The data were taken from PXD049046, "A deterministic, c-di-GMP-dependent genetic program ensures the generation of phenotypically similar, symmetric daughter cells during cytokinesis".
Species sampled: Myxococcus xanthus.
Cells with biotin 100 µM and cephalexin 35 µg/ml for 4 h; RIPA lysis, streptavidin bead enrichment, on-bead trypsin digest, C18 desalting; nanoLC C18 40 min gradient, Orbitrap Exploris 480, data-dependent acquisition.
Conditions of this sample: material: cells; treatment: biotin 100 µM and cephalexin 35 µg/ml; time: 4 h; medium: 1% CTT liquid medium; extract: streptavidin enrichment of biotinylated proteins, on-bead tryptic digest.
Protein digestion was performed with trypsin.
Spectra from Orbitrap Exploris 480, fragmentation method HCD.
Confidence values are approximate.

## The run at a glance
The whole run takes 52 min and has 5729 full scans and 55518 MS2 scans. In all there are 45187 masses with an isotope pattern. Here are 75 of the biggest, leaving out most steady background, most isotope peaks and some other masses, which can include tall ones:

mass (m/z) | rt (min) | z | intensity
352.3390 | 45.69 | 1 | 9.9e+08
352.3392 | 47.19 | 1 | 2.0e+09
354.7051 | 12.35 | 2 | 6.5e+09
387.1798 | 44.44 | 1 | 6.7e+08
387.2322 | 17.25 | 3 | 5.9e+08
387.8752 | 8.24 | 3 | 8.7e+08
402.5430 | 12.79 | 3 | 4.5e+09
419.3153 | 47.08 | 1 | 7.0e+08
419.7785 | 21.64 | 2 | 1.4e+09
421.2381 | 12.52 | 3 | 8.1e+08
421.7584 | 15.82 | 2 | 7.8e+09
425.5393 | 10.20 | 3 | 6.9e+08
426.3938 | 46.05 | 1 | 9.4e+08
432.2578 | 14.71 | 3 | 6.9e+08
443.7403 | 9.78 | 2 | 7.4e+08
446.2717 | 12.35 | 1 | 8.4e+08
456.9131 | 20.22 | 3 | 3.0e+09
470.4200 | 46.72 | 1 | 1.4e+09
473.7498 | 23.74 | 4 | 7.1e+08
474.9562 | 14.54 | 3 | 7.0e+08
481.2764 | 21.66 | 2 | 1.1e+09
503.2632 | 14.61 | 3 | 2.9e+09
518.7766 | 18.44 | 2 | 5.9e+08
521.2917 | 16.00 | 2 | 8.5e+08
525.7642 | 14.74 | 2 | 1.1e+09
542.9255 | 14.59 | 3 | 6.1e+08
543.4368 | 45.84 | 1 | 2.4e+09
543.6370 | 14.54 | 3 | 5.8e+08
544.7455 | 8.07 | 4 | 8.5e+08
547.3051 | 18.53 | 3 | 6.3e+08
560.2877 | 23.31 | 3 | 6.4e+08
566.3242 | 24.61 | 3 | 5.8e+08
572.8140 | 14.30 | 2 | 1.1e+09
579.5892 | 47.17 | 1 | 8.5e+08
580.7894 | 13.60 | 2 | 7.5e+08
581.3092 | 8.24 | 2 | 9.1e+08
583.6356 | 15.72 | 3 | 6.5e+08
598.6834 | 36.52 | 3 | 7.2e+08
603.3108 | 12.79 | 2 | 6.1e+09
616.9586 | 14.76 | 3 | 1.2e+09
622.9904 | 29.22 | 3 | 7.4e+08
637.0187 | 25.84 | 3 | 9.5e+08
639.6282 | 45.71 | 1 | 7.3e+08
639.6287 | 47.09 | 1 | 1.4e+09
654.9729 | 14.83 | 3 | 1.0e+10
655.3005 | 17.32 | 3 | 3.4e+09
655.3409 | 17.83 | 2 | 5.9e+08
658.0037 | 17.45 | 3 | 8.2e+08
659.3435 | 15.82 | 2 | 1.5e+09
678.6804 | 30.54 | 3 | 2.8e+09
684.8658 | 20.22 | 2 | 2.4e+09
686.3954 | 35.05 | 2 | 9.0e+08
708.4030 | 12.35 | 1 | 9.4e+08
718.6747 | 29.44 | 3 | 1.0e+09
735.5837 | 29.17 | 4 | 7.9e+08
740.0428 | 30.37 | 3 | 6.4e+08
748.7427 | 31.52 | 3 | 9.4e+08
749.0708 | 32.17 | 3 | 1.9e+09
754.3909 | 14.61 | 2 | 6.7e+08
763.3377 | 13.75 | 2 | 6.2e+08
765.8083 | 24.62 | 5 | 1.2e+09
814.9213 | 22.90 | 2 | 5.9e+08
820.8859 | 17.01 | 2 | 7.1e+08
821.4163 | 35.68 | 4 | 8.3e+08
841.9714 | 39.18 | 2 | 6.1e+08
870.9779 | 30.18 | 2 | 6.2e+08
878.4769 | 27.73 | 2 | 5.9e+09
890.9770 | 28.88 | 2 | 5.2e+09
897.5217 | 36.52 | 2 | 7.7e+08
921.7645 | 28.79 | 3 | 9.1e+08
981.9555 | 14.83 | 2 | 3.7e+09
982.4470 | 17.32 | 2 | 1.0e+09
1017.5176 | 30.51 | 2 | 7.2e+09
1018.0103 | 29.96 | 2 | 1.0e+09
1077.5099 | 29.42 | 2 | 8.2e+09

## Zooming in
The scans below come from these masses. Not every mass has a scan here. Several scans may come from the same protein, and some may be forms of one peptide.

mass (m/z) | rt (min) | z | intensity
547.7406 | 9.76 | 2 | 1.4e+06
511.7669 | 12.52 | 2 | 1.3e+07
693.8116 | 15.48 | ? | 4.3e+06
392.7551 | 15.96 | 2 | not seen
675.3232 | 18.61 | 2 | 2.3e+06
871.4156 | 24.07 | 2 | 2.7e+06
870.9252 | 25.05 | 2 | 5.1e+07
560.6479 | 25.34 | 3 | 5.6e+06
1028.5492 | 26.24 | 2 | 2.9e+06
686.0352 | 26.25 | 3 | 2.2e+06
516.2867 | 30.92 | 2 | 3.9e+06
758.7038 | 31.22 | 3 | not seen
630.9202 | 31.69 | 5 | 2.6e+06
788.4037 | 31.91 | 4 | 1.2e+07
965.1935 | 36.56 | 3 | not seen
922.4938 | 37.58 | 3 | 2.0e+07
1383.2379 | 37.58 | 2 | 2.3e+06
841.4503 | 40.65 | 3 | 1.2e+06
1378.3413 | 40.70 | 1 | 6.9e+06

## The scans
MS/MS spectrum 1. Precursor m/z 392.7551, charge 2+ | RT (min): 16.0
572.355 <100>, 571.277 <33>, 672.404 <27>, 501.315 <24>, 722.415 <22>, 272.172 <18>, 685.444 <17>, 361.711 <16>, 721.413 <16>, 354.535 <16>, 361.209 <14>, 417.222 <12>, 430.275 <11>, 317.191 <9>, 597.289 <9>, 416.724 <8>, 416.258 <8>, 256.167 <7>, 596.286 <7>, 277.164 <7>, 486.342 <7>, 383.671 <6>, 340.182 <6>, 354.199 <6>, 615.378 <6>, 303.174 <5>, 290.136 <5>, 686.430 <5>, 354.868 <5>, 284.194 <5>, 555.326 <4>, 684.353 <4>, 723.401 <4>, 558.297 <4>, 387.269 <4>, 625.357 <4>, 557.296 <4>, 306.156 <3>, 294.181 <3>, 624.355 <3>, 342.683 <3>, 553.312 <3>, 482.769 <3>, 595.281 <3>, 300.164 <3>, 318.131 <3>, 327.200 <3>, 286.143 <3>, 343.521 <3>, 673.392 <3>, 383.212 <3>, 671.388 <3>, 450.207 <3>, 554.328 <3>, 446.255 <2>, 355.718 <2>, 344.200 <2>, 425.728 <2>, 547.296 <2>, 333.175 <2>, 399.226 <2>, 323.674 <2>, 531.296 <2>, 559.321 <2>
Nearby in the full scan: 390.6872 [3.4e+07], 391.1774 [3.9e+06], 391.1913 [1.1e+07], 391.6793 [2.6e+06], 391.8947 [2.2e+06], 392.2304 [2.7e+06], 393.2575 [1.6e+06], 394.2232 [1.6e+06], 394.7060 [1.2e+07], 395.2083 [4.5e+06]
Peak labels: y3 (317.191) | y4 (430.275) | y5 (501.315) | y6 (572.355) | y7 (685.444) | b3 (284.194) | y3-17 (300.164) | y6-17 (555.326) | int LAA (256.167) | int AALA (327.200)
Leading candidate: VLAALAAR
Est. probability: 98%

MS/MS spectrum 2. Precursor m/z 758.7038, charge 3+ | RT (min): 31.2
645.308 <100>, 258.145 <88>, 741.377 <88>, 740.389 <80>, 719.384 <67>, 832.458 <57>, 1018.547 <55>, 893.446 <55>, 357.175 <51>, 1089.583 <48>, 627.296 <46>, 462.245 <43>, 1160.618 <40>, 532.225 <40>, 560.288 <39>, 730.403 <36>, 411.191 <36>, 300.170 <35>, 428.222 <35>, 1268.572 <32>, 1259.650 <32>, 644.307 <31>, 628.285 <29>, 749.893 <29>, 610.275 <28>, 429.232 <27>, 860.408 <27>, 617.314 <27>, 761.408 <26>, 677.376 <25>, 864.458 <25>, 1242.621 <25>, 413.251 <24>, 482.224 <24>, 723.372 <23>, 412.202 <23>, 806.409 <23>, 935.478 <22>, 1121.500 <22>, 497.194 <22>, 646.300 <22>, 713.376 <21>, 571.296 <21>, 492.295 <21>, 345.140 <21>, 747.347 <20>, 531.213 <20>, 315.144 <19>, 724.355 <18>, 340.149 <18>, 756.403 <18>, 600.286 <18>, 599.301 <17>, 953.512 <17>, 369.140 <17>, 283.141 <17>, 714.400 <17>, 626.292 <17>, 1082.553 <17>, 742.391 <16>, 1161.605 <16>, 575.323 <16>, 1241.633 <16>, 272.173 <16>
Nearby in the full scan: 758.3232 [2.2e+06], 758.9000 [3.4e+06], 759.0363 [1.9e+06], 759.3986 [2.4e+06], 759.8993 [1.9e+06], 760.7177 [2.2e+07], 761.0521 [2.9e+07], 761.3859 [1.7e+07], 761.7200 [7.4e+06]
Peak labels: y4 (492.295) | y6 (677.376) | y7 (806.409) | y8 (893.446) | b6 (497.194) | b7 (610.275) | b8 (747.347) | b12 (1121.500) | b13 (1268.572)
Leading candidate: [-17.0265]-QAGADAIHPGYGFLSENAAFVR
Est. probability: 90%

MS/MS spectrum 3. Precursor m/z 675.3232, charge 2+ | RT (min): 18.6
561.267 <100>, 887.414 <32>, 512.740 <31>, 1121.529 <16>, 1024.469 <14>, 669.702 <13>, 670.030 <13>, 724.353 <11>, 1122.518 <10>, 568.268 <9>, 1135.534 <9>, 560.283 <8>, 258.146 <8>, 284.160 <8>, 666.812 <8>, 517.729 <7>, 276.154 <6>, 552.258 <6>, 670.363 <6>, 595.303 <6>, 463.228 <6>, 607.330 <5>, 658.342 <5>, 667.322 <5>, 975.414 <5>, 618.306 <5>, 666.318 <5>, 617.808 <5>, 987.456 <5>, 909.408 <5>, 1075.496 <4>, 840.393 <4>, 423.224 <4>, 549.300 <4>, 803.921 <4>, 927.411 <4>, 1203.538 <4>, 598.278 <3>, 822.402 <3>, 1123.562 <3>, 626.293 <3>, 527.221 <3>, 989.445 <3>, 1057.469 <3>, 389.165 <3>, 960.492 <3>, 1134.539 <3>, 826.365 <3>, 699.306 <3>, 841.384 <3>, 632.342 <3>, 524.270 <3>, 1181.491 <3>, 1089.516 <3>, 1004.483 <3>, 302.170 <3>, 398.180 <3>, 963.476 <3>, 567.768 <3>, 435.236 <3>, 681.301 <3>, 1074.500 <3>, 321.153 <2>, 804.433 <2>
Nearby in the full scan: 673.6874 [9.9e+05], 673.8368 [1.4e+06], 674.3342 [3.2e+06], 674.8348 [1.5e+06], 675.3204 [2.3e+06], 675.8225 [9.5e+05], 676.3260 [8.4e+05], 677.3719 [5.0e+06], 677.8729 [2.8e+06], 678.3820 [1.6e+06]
Peak labels: y2 (276.154) | y3 (423.224) | y4 (524.270) | y5 (595.303) | y6 (724.353) | y7 (887.414) | y8 (1024.469) | y8^2 (512.740) | y9 (1121.529) | y9^2 (561.267) | y10^2 (617.808) | b4 (463.228) | b5 (626.293) | b7 (826.365) | b8 (927.411) | b9 (1074.500) | b10 (1203.538) | y2-18 (258.146) | y9-18^2 (552.258) | b8-18 (909.408) | a4 (435.236) | parent-18^2 (666.318) | parent-17^2 (666.812) | int PHY (398.180) | int PHYE (527.221) | int PHYEAT (699.306) | y10^2 M+1 (618.306)
Leading candidate: DLPHYEATFEK
Est. probability: 99%

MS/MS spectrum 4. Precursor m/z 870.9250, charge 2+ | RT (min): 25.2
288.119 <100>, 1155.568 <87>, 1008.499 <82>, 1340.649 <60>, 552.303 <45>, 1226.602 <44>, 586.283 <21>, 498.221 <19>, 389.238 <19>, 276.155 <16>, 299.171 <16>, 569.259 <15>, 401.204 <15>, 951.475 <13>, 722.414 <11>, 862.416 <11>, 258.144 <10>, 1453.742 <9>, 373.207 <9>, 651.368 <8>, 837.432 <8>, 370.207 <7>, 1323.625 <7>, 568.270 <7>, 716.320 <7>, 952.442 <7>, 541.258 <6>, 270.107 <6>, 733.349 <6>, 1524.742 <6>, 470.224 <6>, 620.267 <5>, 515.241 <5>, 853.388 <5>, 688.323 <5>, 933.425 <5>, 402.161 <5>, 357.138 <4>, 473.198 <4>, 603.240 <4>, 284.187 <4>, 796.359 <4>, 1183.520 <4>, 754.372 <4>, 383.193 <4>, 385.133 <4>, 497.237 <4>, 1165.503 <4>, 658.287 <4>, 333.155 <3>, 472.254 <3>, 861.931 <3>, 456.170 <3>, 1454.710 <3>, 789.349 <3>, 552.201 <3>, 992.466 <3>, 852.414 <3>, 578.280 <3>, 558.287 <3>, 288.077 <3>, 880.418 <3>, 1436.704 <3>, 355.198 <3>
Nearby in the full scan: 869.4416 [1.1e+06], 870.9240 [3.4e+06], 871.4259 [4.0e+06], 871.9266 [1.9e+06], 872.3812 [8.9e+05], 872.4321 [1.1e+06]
Peak labels: y2 (276.155) | y3 (389.238) | y4 (552.303) | y5 (651.368) | y6 (722.414) | y7 (837.432) | y8 (951.475) | y9 (1008.499) | y10 (1155.568) | y10^2 (578.280) | y11 (1226.602) | y12 (1340.649) | y13 (1453.742) | y14 (1524.742) | b3 (288.119) | b4 (401.204) | b5 (515.241) | b6 (586.283) | b7 (733.349) | y2-18 (258.144) | y12-17 (1323.625) | y13-17 (1436.704) | y14-17^2 (754.372) | b3-18 (270.107) | b4-18 (383.193) | b5-18 (497.237) | b5-17 (498.221) | b6-18 (568.270) | b6-17 (569.259) | b7-17 (716.320) | a4 (373.207) | a6 (558.287) | parent-18^2 (861.931) | parent-17^2 (862.416) | int ALN (299.171) | int NAF (333.155) | int ALNA (370.207)
Leading candidate: SEALNAFGNDAVYIEK
Est. probability: 99%

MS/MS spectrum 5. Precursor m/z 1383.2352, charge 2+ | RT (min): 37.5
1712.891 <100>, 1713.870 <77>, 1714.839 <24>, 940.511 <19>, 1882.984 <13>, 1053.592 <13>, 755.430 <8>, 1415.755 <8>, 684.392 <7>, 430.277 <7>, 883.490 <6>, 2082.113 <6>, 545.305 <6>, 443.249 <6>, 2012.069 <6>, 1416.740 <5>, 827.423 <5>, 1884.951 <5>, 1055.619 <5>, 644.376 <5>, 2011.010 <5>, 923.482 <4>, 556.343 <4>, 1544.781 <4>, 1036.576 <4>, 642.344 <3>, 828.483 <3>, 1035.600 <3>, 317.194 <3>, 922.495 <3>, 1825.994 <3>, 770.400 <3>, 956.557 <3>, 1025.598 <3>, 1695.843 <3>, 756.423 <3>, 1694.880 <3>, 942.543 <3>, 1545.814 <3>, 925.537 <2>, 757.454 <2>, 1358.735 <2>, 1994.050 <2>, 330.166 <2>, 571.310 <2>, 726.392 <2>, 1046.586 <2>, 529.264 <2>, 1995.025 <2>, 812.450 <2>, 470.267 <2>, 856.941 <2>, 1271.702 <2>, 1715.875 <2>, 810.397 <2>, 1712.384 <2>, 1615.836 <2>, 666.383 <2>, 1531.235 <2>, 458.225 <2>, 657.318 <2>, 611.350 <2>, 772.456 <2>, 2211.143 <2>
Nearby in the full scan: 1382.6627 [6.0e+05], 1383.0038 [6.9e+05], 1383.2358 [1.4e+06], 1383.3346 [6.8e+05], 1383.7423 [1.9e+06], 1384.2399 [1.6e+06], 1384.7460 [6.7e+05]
Peak labels: y3 (317.194) | y4 (430.277) | y5 (545.305) | y6 (644.376) | y7 (757.454) | y8 (828.483) | y9 (956.557) | y10 (1055.619) | y12 (1271.702) | y13 (1358.735) | y14 (1415.755) | y15 (1544.781) | y16 (1615.836) | y17 (1712.891) | y17^2 (856.941) | y18 (1825.994) | y19 (1882.984) | y20 (2011.010) | y21 (2082.113) | b4 (443.249) | b5 (556.343) | b6 (684.392) | b7 (755.430) | b8 (883.490) | b9 (940.511) | b10 (1053.592) | y17-18 (1694.880) | y17-17 (1695.843) | y20-17 (1994.050) | b6-18 (666.383) | b9-18 (922.495) | b9-17 (923.482) | b10-18 (1035.600) | b10-17 (1036.576) | a10 (1025.598) | int ITD (330.166) | int TDLQ (458.225)
Leading candidate: LITDLQAQGIPAEGSTDVQALVDLAAR
Est. probability: 99%

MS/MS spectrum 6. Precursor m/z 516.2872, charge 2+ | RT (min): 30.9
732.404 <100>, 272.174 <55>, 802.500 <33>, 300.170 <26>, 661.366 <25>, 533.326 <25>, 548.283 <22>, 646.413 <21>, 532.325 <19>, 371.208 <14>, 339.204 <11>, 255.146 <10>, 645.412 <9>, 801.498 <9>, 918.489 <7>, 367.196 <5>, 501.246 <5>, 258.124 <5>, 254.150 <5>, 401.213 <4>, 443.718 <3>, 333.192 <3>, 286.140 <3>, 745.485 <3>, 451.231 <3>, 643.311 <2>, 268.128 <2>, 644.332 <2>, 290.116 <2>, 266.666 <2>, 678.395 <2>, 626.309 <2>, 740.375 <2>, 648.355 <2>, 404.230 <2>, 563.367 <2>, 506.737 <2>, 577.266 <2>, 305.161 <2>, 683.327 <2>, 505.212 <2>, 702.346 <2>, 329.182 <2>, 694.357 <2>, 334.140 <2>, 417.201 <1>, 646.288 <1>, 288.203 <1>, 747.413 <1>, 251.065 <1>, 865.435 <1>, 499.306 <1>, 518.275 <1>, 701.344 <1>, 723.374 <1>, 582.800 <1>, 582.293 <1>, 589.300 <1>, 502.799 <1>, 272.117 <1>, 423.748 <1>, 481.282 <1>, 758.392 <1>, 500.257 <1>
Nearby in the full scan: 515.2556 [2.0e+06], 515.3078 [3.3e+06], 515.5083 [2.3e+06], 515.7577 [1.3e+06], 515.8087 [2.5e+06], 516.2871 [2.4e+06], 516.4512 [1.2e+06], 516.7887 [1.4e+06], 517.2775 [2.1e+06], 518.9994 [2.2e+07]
Peak labels: y2 (272.174) | y3 (401.213) | y4 (548.283) | y5 (661.366) | y6 (732.404) | y7 (918.489) | b2 (300.170) | b3 (371.208) | y2-17 (255.146) | y7-17^2 (451.231) | int WA (258.124) | int WAIF (518.275)
Leading candidate: LWAIFEPR
Est. probability: 99%
Probably co-isolated: EVGVLPLFR (2+, m/z 515.31): b3 (286.140) | y4 (532.325) | y5 (645.412) | y7 (801.498)

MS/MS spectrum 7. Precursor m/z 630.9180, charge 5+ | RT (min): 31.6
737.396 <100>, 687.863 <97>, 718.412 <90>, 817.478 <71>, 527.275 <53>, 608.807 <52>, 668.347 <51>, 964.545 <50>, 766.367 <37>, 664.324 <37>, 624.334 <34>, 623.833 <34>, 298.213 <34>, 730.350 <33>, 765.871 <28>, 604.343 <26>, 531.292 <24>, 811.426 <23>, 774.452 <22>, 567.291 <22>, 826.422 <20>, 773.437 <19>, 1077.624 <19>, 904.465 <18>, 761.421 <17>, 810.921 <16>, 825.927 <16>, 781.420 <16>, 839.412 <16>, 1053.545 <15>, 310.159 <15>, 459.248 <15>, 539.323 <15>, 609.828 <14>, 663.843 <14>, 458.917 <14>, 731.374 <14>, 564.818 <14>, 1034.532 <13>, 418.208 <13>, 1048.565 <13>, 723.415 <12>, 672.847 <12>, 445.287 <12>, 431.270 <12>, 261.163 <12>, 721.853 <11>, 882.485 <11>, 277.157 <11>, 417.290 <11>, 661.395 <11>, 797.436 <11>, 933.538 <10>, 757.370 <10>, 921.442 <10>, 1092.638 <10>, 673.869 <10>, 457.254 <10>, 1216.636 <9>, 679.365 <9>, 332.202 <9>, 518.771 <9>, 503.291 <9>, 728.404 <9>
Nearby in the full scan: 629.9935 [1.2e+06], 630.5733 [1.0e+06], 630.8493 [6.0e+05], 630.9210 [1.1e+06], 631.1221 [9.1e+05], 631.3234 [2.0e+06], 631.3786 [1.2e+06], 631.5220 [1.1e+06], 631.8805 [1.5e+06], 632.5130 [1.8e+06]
Peak labels: y3 (418.208) | y4 (531.292) | y5 (668.347) | y6 (781.420) | y7 (882.485) | y9 (1053.545) | y9^2 (527.275) | y10^2 (608.807) | y11^2 (672.847) | y12^2 (730.350) | y13^2 (765.871) | y14^2 (839.412) | b2 (277.157) | b9^2 (567.291) | b10^2 (623.833) | b11^2 (687.863) | b11^3 (458.917) | b12^2 (737.396) | b13^2 (810.921) | y9-17^2 (518.771) | y11-18^2 (663.843) | y11-17^2 (664.324) | y13-17^2 (757.370) | b12-18^2 (728.404) | b11^3 M+1 (459.248) | b10^2 M+1 (624.334) | y13^2 M+1 (766.367) | b13^2 M+1 (811.426)
Leading candidate: YLEKPHHVEIQVFADQYGNTIHLNER
Est. probability: 99%

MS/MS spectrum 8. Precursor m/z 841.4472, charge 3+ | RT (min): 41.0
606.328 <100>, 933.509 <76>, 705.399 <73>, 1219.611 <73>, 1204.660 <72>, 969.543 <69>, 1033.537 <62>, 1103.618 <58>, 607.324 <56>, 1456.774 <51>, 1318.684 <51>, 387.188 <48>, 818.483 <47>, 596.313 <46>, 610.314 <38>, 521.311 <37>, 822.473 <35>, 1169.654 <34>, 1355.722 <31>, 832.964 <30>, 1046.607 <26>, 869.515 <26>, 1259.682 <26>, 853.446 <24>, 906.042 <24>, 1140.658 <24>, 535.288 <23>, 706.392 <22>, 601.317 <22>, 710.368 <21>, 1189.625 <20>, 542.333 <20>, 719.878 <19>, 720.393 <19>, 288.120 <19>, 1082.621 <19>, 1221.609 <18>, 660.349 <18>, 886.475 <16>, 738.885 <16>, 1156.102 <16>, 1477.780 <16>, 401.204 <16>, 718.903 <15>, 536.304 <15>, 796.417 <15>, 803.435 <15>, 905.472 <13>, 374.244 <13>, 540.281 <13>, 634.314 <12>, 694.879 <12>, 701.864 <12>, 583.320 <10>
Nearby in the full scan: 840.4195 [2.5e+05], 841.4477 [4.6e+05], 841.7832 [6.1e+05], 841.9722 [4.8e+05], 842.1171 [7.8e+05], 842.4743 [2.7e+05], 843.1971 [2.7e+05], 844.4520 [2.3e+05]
Peak labels: y4 (535.288) | y5 (606.328) | y6 (705.399) | y7 (818.483) | y8 (933.509) | y9 (1046.607) | y10 (1103.618) | y11 (1204.660) | b5 (607.324) | b7 (803.435) | b9 (1033.537) | b10 (1219.611) | b10^2 (610.314) | b11 (1318.684) | b12^2 (710.368) | b13^2 (738.885) | y5-64 (542.333) | y8-64 (869.515) | b8-18 (886.475) | b12-17^2 (701.864) | int TGLD (387.188)
Leading candidate: LQVEHPVTEWVTGLDLVAM[+15.9949]QIK
Est. probability: 99%
Probably co-isolated: LLTGESLFTTVFLNK (2+, m/z 841.97): y3 (374.244) | y4 (521.311) | b6 (601.317) | y7 (822.473) | y8 (969.543) | y10 (1169.654) | y12 (1355.722) | y13 (1456.774)

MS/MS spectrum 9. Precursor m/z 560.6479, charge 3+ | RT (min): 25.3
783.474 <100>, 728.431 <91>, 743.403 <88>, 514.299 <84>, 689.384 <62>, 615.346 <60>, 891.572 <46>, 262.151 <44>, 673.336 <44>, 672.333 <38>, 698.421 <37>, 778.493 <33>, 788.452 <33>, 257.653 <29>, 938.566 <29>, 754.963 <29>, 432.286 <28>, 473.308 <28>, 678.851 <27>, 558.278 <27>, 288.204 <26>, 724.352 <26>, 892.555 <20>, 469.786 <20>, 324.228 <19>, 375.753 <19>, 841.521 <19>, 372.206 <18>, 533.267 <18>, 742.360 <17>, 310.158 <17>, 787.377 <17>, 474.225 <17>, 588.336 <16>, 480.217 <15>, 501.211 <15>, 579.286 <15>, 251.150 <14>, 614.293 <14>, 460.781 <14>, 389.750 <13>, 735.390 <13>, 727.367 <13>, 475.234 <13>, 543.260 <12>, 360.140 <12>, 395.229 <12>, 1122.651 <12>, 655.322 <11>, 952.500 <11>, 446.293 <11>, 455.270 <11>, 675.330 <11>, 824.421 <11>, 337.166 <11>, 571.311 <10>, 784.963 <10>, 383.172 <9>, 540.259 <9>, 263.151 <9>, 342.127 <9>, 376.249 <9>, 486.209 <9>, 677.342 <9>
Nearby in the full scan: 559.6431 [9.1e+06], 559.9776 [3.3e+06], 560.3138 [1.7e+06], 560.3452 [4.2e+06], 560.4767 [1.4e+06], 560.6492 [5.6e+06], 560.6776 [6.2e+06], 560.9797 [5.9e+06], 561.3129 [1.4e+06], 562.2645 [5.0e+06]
Peak labels: y2 (288.204) | y4 (514.299) | y4^2 (257.653) | y5 (615.346) | y6 (728.431) | y7 (841.521) | y8 (938.566) | y8^2 (469.786) | y10 (1122.651) | b5 (558.278) | b7 (742.360) | b9 (952.500) | y8-18^2 (460.781) | b7-18 (724.352) | int PIL (324.228) | int EET (360.140) | int PSPI (395.229)
Leading candidate: VVEETPSPILTPELR
Est. probability: 99%
Probably co-isolated: LGIQRPLLVTDAGVVK (3+, m/z 560.34): y5 (473.308) | y6 (588.336) | y7 (689.384) | b7 (778.493) | y8 (788.452)

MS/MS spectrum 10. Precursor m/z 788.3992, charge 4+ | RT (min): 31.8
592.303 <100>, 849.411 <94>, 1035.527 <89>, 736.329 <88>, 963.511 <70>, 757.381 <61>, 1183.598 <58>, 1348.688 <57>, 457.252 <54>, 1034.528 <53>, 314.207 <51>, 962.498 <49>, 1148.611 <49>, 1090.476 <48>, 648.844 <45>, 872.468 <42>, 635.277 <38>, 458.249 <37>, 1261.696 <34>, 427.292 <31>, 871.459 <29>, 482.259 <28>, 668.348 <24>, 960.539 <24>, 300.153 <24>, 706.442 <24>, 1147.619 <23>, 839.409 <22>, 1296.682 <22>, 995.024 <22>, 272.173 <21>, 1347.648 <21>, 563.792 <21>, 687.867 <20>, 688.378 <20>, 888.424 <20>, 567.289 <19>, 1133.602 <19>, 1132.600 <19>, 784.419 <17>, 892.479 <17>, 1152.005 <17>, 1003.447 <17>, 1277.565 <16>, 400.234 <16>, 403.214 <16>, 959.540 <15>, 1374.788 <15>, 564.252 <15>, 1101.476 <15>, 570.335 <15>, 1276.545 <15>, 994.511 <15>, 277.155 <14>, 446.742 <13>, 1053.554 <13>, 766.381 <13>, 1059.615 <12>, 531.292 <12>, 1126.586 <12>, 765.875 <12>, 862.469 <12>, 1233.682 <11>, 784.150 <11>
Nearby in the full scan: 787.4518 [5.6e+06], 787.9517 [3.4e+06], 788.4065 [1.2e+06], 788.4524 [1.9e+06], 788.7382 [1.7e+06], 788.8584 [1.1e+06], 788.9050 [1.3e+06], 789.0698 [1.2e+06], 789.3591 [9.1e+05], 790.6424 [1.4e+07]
Same neutral mass as scan 7, in a different charge state and at about the same time. Shared peaks include scan 7's b2, b9^2, b11^2, y4, y5, y9, y13^2 and y14^2.
Peak labels: y4 (531.292) | y5 (668.348) | y9 (1053.554) | y13^2 (765.875) | y14^2 (839.409) | b2 (277.155) | b9^2 (567.289) | b11^2 (687.867) | y9-18 (1035.527) | y20-17^2 (1183.598) | parent-17^4 (784.150) | y13^2 M+1 (766.381)
Leading candidate: YLEKPHHVEIQVFADQYGNTIHLNER
Est. probability: 90%
Probably co-isolated: TVILLYSDVLGPQR (2+, m/z 787.45): b3 (314.207) | y3 (400.234) | b4 (427.292) | y4 (457.252) | y5 (570.335) | y9 (1034.528) | y10 (1147.619)

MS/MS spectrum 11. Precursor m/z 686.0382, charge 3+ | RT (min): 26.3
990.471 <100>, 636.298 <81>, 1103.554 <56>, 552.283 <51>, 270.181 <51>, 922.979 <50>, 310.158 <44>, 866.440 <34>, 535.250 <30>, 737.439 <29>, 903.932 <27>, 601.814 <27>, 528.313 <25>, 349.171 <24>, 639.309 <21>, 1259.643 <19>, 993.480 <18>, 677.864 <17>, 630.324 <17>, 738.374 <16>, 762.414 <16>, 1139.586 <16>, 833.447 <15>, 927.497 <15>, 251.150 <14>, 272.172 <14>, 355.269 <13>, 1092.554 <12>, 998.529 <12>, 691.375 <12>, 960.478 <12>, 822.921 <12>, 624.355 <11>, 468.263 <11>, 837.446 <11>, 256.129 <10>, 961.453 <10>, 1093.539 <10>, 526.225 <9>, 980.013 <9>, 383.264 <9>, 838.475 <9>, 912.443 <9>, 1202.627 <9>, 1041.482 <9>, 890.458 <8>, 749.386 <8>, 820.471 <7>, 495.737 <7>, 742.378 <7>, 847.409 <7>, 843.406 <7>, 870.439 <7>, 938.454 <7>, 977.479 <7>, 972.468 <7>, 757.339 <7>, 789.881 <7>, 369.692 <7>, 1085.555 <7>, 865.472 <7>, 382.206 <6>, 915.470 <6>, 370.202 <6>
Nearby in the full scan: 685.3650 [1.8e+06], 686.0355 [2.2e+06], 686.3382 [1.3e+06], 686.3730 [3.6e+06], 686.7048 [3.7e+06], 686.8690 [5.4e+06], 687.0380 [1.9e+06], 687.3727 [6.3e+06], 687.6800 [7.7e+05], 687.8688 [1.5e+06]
Peak labels: y5 (528.313) | y6 (691.375) | y7 (762.414) | y8 (833.447) | y9 (993.480) | y10 (1092.554) | y17^2 (915.470) | b8 (865.472)
Leading candidate: LIPQDGQLVVC[+57.0215]AAYPNAVK
Est. probability: 90%

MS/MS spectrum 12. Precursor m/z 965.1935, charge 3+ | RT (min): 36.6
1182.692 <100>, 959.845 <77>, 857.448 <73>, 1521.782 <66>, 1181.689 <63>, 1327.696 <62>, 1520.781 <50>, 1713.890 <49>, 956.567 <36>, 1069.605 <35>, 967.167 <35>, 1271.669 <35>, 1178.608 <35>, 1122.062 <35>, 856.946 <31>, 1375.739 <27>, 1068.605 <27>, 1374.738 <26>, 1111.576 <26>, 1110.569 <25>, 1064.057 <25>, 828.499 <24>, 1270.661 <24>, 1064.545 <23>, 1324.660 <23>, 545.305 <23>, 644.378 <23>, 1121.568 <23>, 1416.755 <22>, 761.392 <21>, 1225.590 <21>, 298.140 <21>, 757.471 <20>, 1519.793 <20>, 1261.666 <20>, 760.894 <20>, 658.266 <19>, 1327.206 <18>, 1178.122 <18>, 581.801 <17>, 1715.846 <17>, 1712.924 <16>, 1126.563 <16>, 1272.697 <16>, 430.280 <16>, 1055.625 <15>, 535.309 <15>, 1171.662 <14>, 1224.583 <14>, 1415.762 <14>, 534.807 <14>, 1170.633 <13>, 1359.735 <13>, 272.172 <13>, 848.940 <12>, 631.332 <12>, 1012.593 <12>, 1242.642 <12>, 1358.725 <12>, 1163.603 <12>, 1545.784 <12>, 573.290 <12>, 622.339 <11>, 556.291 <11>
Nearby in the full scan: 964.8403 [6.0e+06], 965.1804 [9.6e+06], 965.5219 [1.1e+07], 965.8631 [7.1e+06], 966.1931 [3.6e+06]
Relative to scan 5, the neutral mass is about 128.10 Da heavier. Shared peaks include scan 5's y6, y7, y8, y9, y10, y13, y14 and y17^2. Moved by the same mass: that scan's b9 to 1068.605 (b10 here), b10 to 1181.689 (b11 here).
Peak labels: y4 (430.280) | y5 (545.305) | y6 (644.378) | y7 (757.471) | y8 (828.499) | y9 (956.567) | y10 (1055.625) | y11 (1170.633) | y13 (1358.725) | y14 (1415.762) | y17^2 (856.946) | b10 (1068.605) | b10^2 (534.807) | b11 (1181.689) | y27-17^2 (1374.738) | int PAE (298.140) | b10^2 M+1 (535.309) | b10 M+1 (1069.605) | y13 M+1 (1359.735) | y14 M+1 (1416.755)
Leading candidate: KLITDLQAQGIPAEGSTDVQALVDLAAR
Est. probability: 90%

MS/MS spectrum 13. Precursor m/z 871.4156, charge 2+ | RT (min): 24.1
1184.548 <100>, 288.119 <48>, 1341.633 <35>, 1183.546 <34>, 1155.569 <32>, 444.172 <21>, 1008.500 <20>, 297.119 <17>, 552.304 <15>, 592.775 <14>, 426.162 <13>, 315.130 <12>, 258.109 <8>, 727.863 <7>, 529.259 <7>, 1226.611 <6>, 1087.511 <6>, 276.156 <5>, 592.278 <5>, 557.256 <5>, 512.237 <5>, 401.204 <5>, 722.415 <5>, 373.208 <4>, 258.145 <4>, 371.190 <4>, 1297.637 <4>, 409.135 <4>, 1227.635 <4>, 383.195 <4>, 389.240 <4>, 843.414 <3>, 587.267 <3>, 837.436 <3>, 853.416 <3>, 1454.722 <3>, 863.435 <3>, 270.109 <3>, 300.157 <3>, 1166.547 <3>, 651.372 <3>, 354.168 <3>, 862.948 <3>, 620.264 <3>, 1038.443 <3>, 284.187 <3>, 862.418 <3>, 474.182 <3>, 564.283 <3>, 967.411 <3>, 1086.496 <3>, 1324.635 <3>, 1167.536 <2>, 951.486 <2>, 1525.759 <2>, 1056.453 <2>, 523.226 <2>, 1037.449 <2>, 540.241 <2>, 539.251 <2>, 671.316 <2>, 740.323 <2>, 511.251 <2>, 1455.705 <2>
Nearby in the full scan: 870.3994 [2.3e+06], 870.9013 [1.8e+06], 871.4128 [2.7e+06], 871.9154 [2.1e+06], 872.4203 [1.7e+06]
Against scan 4, this peptide measures about 0.98 Da heavier. Recurring here: that scan's y4, y5, y6, y7, y8, y9, y10 and y11. Shifted by that mass: scan 4's b6 to 587.267, y12 to 1341.633, y13 to 1454.722.
Peak labels: y2 (276.156) | y3 (389.240) | y4 (552.304) | y5 (651.372) | y6 (722.415) | y7 (837.436) | y8 (951.486) | y9 (1008.500) | y10 (1155.569) | y11 (1226.611) | y12 (1341.633) | y12^2 (671.316) | y13 (1454.722) | y13^2 (727.863) | y14 (1525.759) | b3 (288.119) | b4 (401.204) | b6 (587.267) | y2-18 (258.145) | b3-18 (270.109) | b4-18 (383.195) | a4 (373.208) | parent-18^2 (862.418) | int ALN[+0.9840] (300.157) | int ALN[+0.9840]A (371.190)
Leading candidate: SEALN[+0.9840]AFGNDAVYIEK
Est. probability: 99%

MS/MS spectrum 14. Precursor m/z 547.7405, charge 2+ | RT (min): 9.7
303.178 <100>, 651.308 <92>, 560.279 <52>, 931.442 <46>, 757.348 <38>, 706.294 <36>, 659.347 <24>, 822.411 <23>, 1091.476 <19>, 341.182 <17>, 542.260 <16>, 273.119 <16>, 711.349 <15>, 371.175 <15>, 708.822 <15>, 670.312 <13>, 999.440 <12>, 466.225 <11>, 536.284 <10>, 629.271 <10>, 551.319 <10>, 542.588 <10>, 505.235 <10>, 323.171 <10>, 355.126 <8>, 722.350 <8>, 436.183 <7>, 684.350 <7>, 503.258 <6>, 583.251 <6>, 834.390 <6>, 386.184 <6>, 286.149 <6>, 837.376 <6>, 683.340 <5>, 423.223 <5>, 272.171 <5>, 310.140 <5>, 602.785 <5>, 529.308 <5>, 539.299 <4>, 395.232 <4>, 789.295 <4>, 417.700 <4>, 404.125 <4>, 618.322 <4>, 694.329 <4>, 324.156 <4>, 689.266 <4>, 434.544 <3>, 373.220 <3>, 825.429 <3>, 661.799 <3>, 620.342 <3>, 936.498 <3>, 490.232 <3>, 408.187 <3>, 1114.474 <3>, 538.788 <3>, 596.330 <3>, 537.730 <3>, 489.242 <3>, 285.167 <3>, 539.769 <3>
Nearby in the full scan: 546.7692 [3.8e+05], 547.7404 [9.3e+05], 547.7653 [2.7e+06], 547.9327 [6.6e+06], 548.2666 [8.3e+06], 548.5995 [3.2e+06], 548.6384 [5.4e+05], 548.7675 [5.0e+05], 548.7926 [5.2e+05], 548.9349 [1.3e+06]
Peak labels: y2 (272.171) | y3 (373.220) | y4 (536.284) | y5 (651.308) | y6 (722.350) | y7 (837.376) | b4-18 (355.126)
Leading candidate: EGADADYTPR
Est. probability: 99%
Probably co-isolated: KPDPIC[+57.0215]PKC[+57.0215]GADQR (3+, m/z 547.93): y2 (303.178) | b3 (341.182) | y4 (489.242) | b5 (551.319) | y6 (706.294) | b6 (711.349) | y7 (834.390) | y8 (931.442) | b8 (936.498) | y9 (1091.476)

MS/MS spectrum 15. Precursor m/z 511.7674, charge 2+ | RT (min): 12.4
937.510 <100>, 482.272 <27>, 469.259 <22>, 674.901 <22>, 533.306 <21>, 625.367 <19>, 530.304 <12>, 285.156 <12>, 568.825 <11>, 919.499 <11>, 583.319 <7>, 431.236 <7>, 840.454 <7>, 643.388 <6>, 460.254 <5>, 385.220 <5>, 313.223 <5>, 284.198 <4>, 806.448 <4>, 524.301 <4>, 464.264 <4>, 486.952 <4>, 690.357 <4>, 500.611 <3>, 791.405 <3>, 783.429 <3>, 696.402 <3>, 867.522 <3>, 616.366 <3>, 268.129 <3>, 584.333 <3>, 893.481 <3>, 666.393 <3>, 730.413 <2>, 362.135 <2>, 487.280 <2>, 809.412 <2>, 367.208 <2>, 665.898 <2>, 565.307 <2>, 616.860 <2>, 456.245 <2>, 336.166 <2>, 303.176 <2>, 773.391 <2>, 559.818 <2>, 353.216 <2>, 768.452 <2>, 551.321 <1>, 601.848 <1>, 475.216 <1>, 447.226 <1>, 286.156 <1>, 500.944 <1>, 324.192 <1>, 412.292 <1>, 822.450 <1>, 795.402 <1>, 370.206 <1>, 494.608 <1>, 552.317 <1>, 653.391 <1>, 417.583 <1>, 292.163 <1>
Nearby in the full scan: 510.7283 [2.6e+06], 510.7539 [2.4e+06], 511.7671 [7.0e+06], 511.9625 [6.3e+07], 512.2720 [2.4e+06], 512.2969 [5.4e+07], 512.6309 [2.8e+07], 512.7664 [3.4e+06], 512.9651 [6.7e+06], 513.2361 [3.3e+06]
Peak labels: y2 (303.176) | y3 (431.236) | y4 (530.304) | y5 (643.388) | y6 (806.448) | y7 (893.481) | b3-18 (362.135) | b4-18 (475.216)
Leading candidate: ESYLVQQR
Est. probability: 90%
Probably co-isolated: GQVLAKPGSITPHTK (3+, m/z 511.96): b3 (285.156) | y3 (385.220) | y4 (482.272) | y5 (583.319) | y6 (696.402) | y7 (783.429) | y8 (840.454) | y9 (937.510)

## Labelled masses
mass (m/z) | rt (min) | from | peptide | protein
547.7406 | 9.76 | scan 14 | EGADADYTPR | mpl
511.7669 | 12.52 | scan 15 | ESYLVQQR | pccA
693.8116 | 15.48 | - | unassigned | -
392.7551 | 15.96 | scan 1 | VLAALAAR | mpl
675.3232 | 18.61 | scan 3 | DLPHYEATFEK | mpl
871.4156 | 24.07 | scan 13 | SEALN[+0.9840]AFGNDAVYIEK | pccA
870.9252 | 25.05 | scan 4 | SEALNAFGNDAVYIEK | pccA
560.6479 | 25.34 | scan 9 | VVEETPSPILTPELR | pccA
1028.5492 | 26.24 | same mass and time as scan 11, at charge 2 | LIPQDGQLVVC[+57.0215]AAYPNAVK | mpl
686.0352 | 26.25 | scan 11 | LIPQDGQLVVC[+57.0215]AAYPNAVK | mpl
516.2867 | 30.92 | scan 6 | LWAIFEPR | mpl
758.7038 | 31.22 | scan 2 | [-17.0265]-QAGADAIHPGYGFLSENAAFVR | pccA
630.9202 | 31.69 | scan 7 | YLEKPHHVEIQVFADQYGNTIHLNER | pccA
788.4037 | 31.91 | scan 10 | YLEKPHHVEIQVFADQYGNTIHLNER | pccA
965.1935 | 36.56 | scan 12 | KLITDLQAQGIPAEGSTDVQALVDLAAR | mpl
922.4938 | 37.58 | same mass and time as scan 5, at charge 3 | LITDLQAQGIPAEGSTDVQALVDLAAR | mpl
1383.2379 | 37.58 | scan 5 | LITDLQAQGIPAEGSTDVQALVDLAAR | mpl
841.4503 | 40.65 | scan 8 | LQVEHPVTEWVTGLDLVAM[+15.9949]QIK | pccA
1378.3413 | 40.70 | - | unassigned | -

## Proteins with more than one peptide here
- Scans 1, 3, 5, 6, 11, 12 and 14: 7 peptides of UDP-N-acetylmuramate:L-alanyl-gamma-D-glutamyl-meso-diaminopimelate ligase (mpl, Q1DB17). These scans cover residues 198-208, 212-230, 247-256, 361-368, 412-439 and 462-469 of its 474 residues.
- Scans 2, 4, 7, 8, 9, 10, 13 and 15: 6 peptides of Propionyl-CoA carboxylase, alpha subunit (pccA, Q1DDA2). These scans cover residues 60-67, 74-95, 188-229, 240-254 and 295-316 of its 505 residues.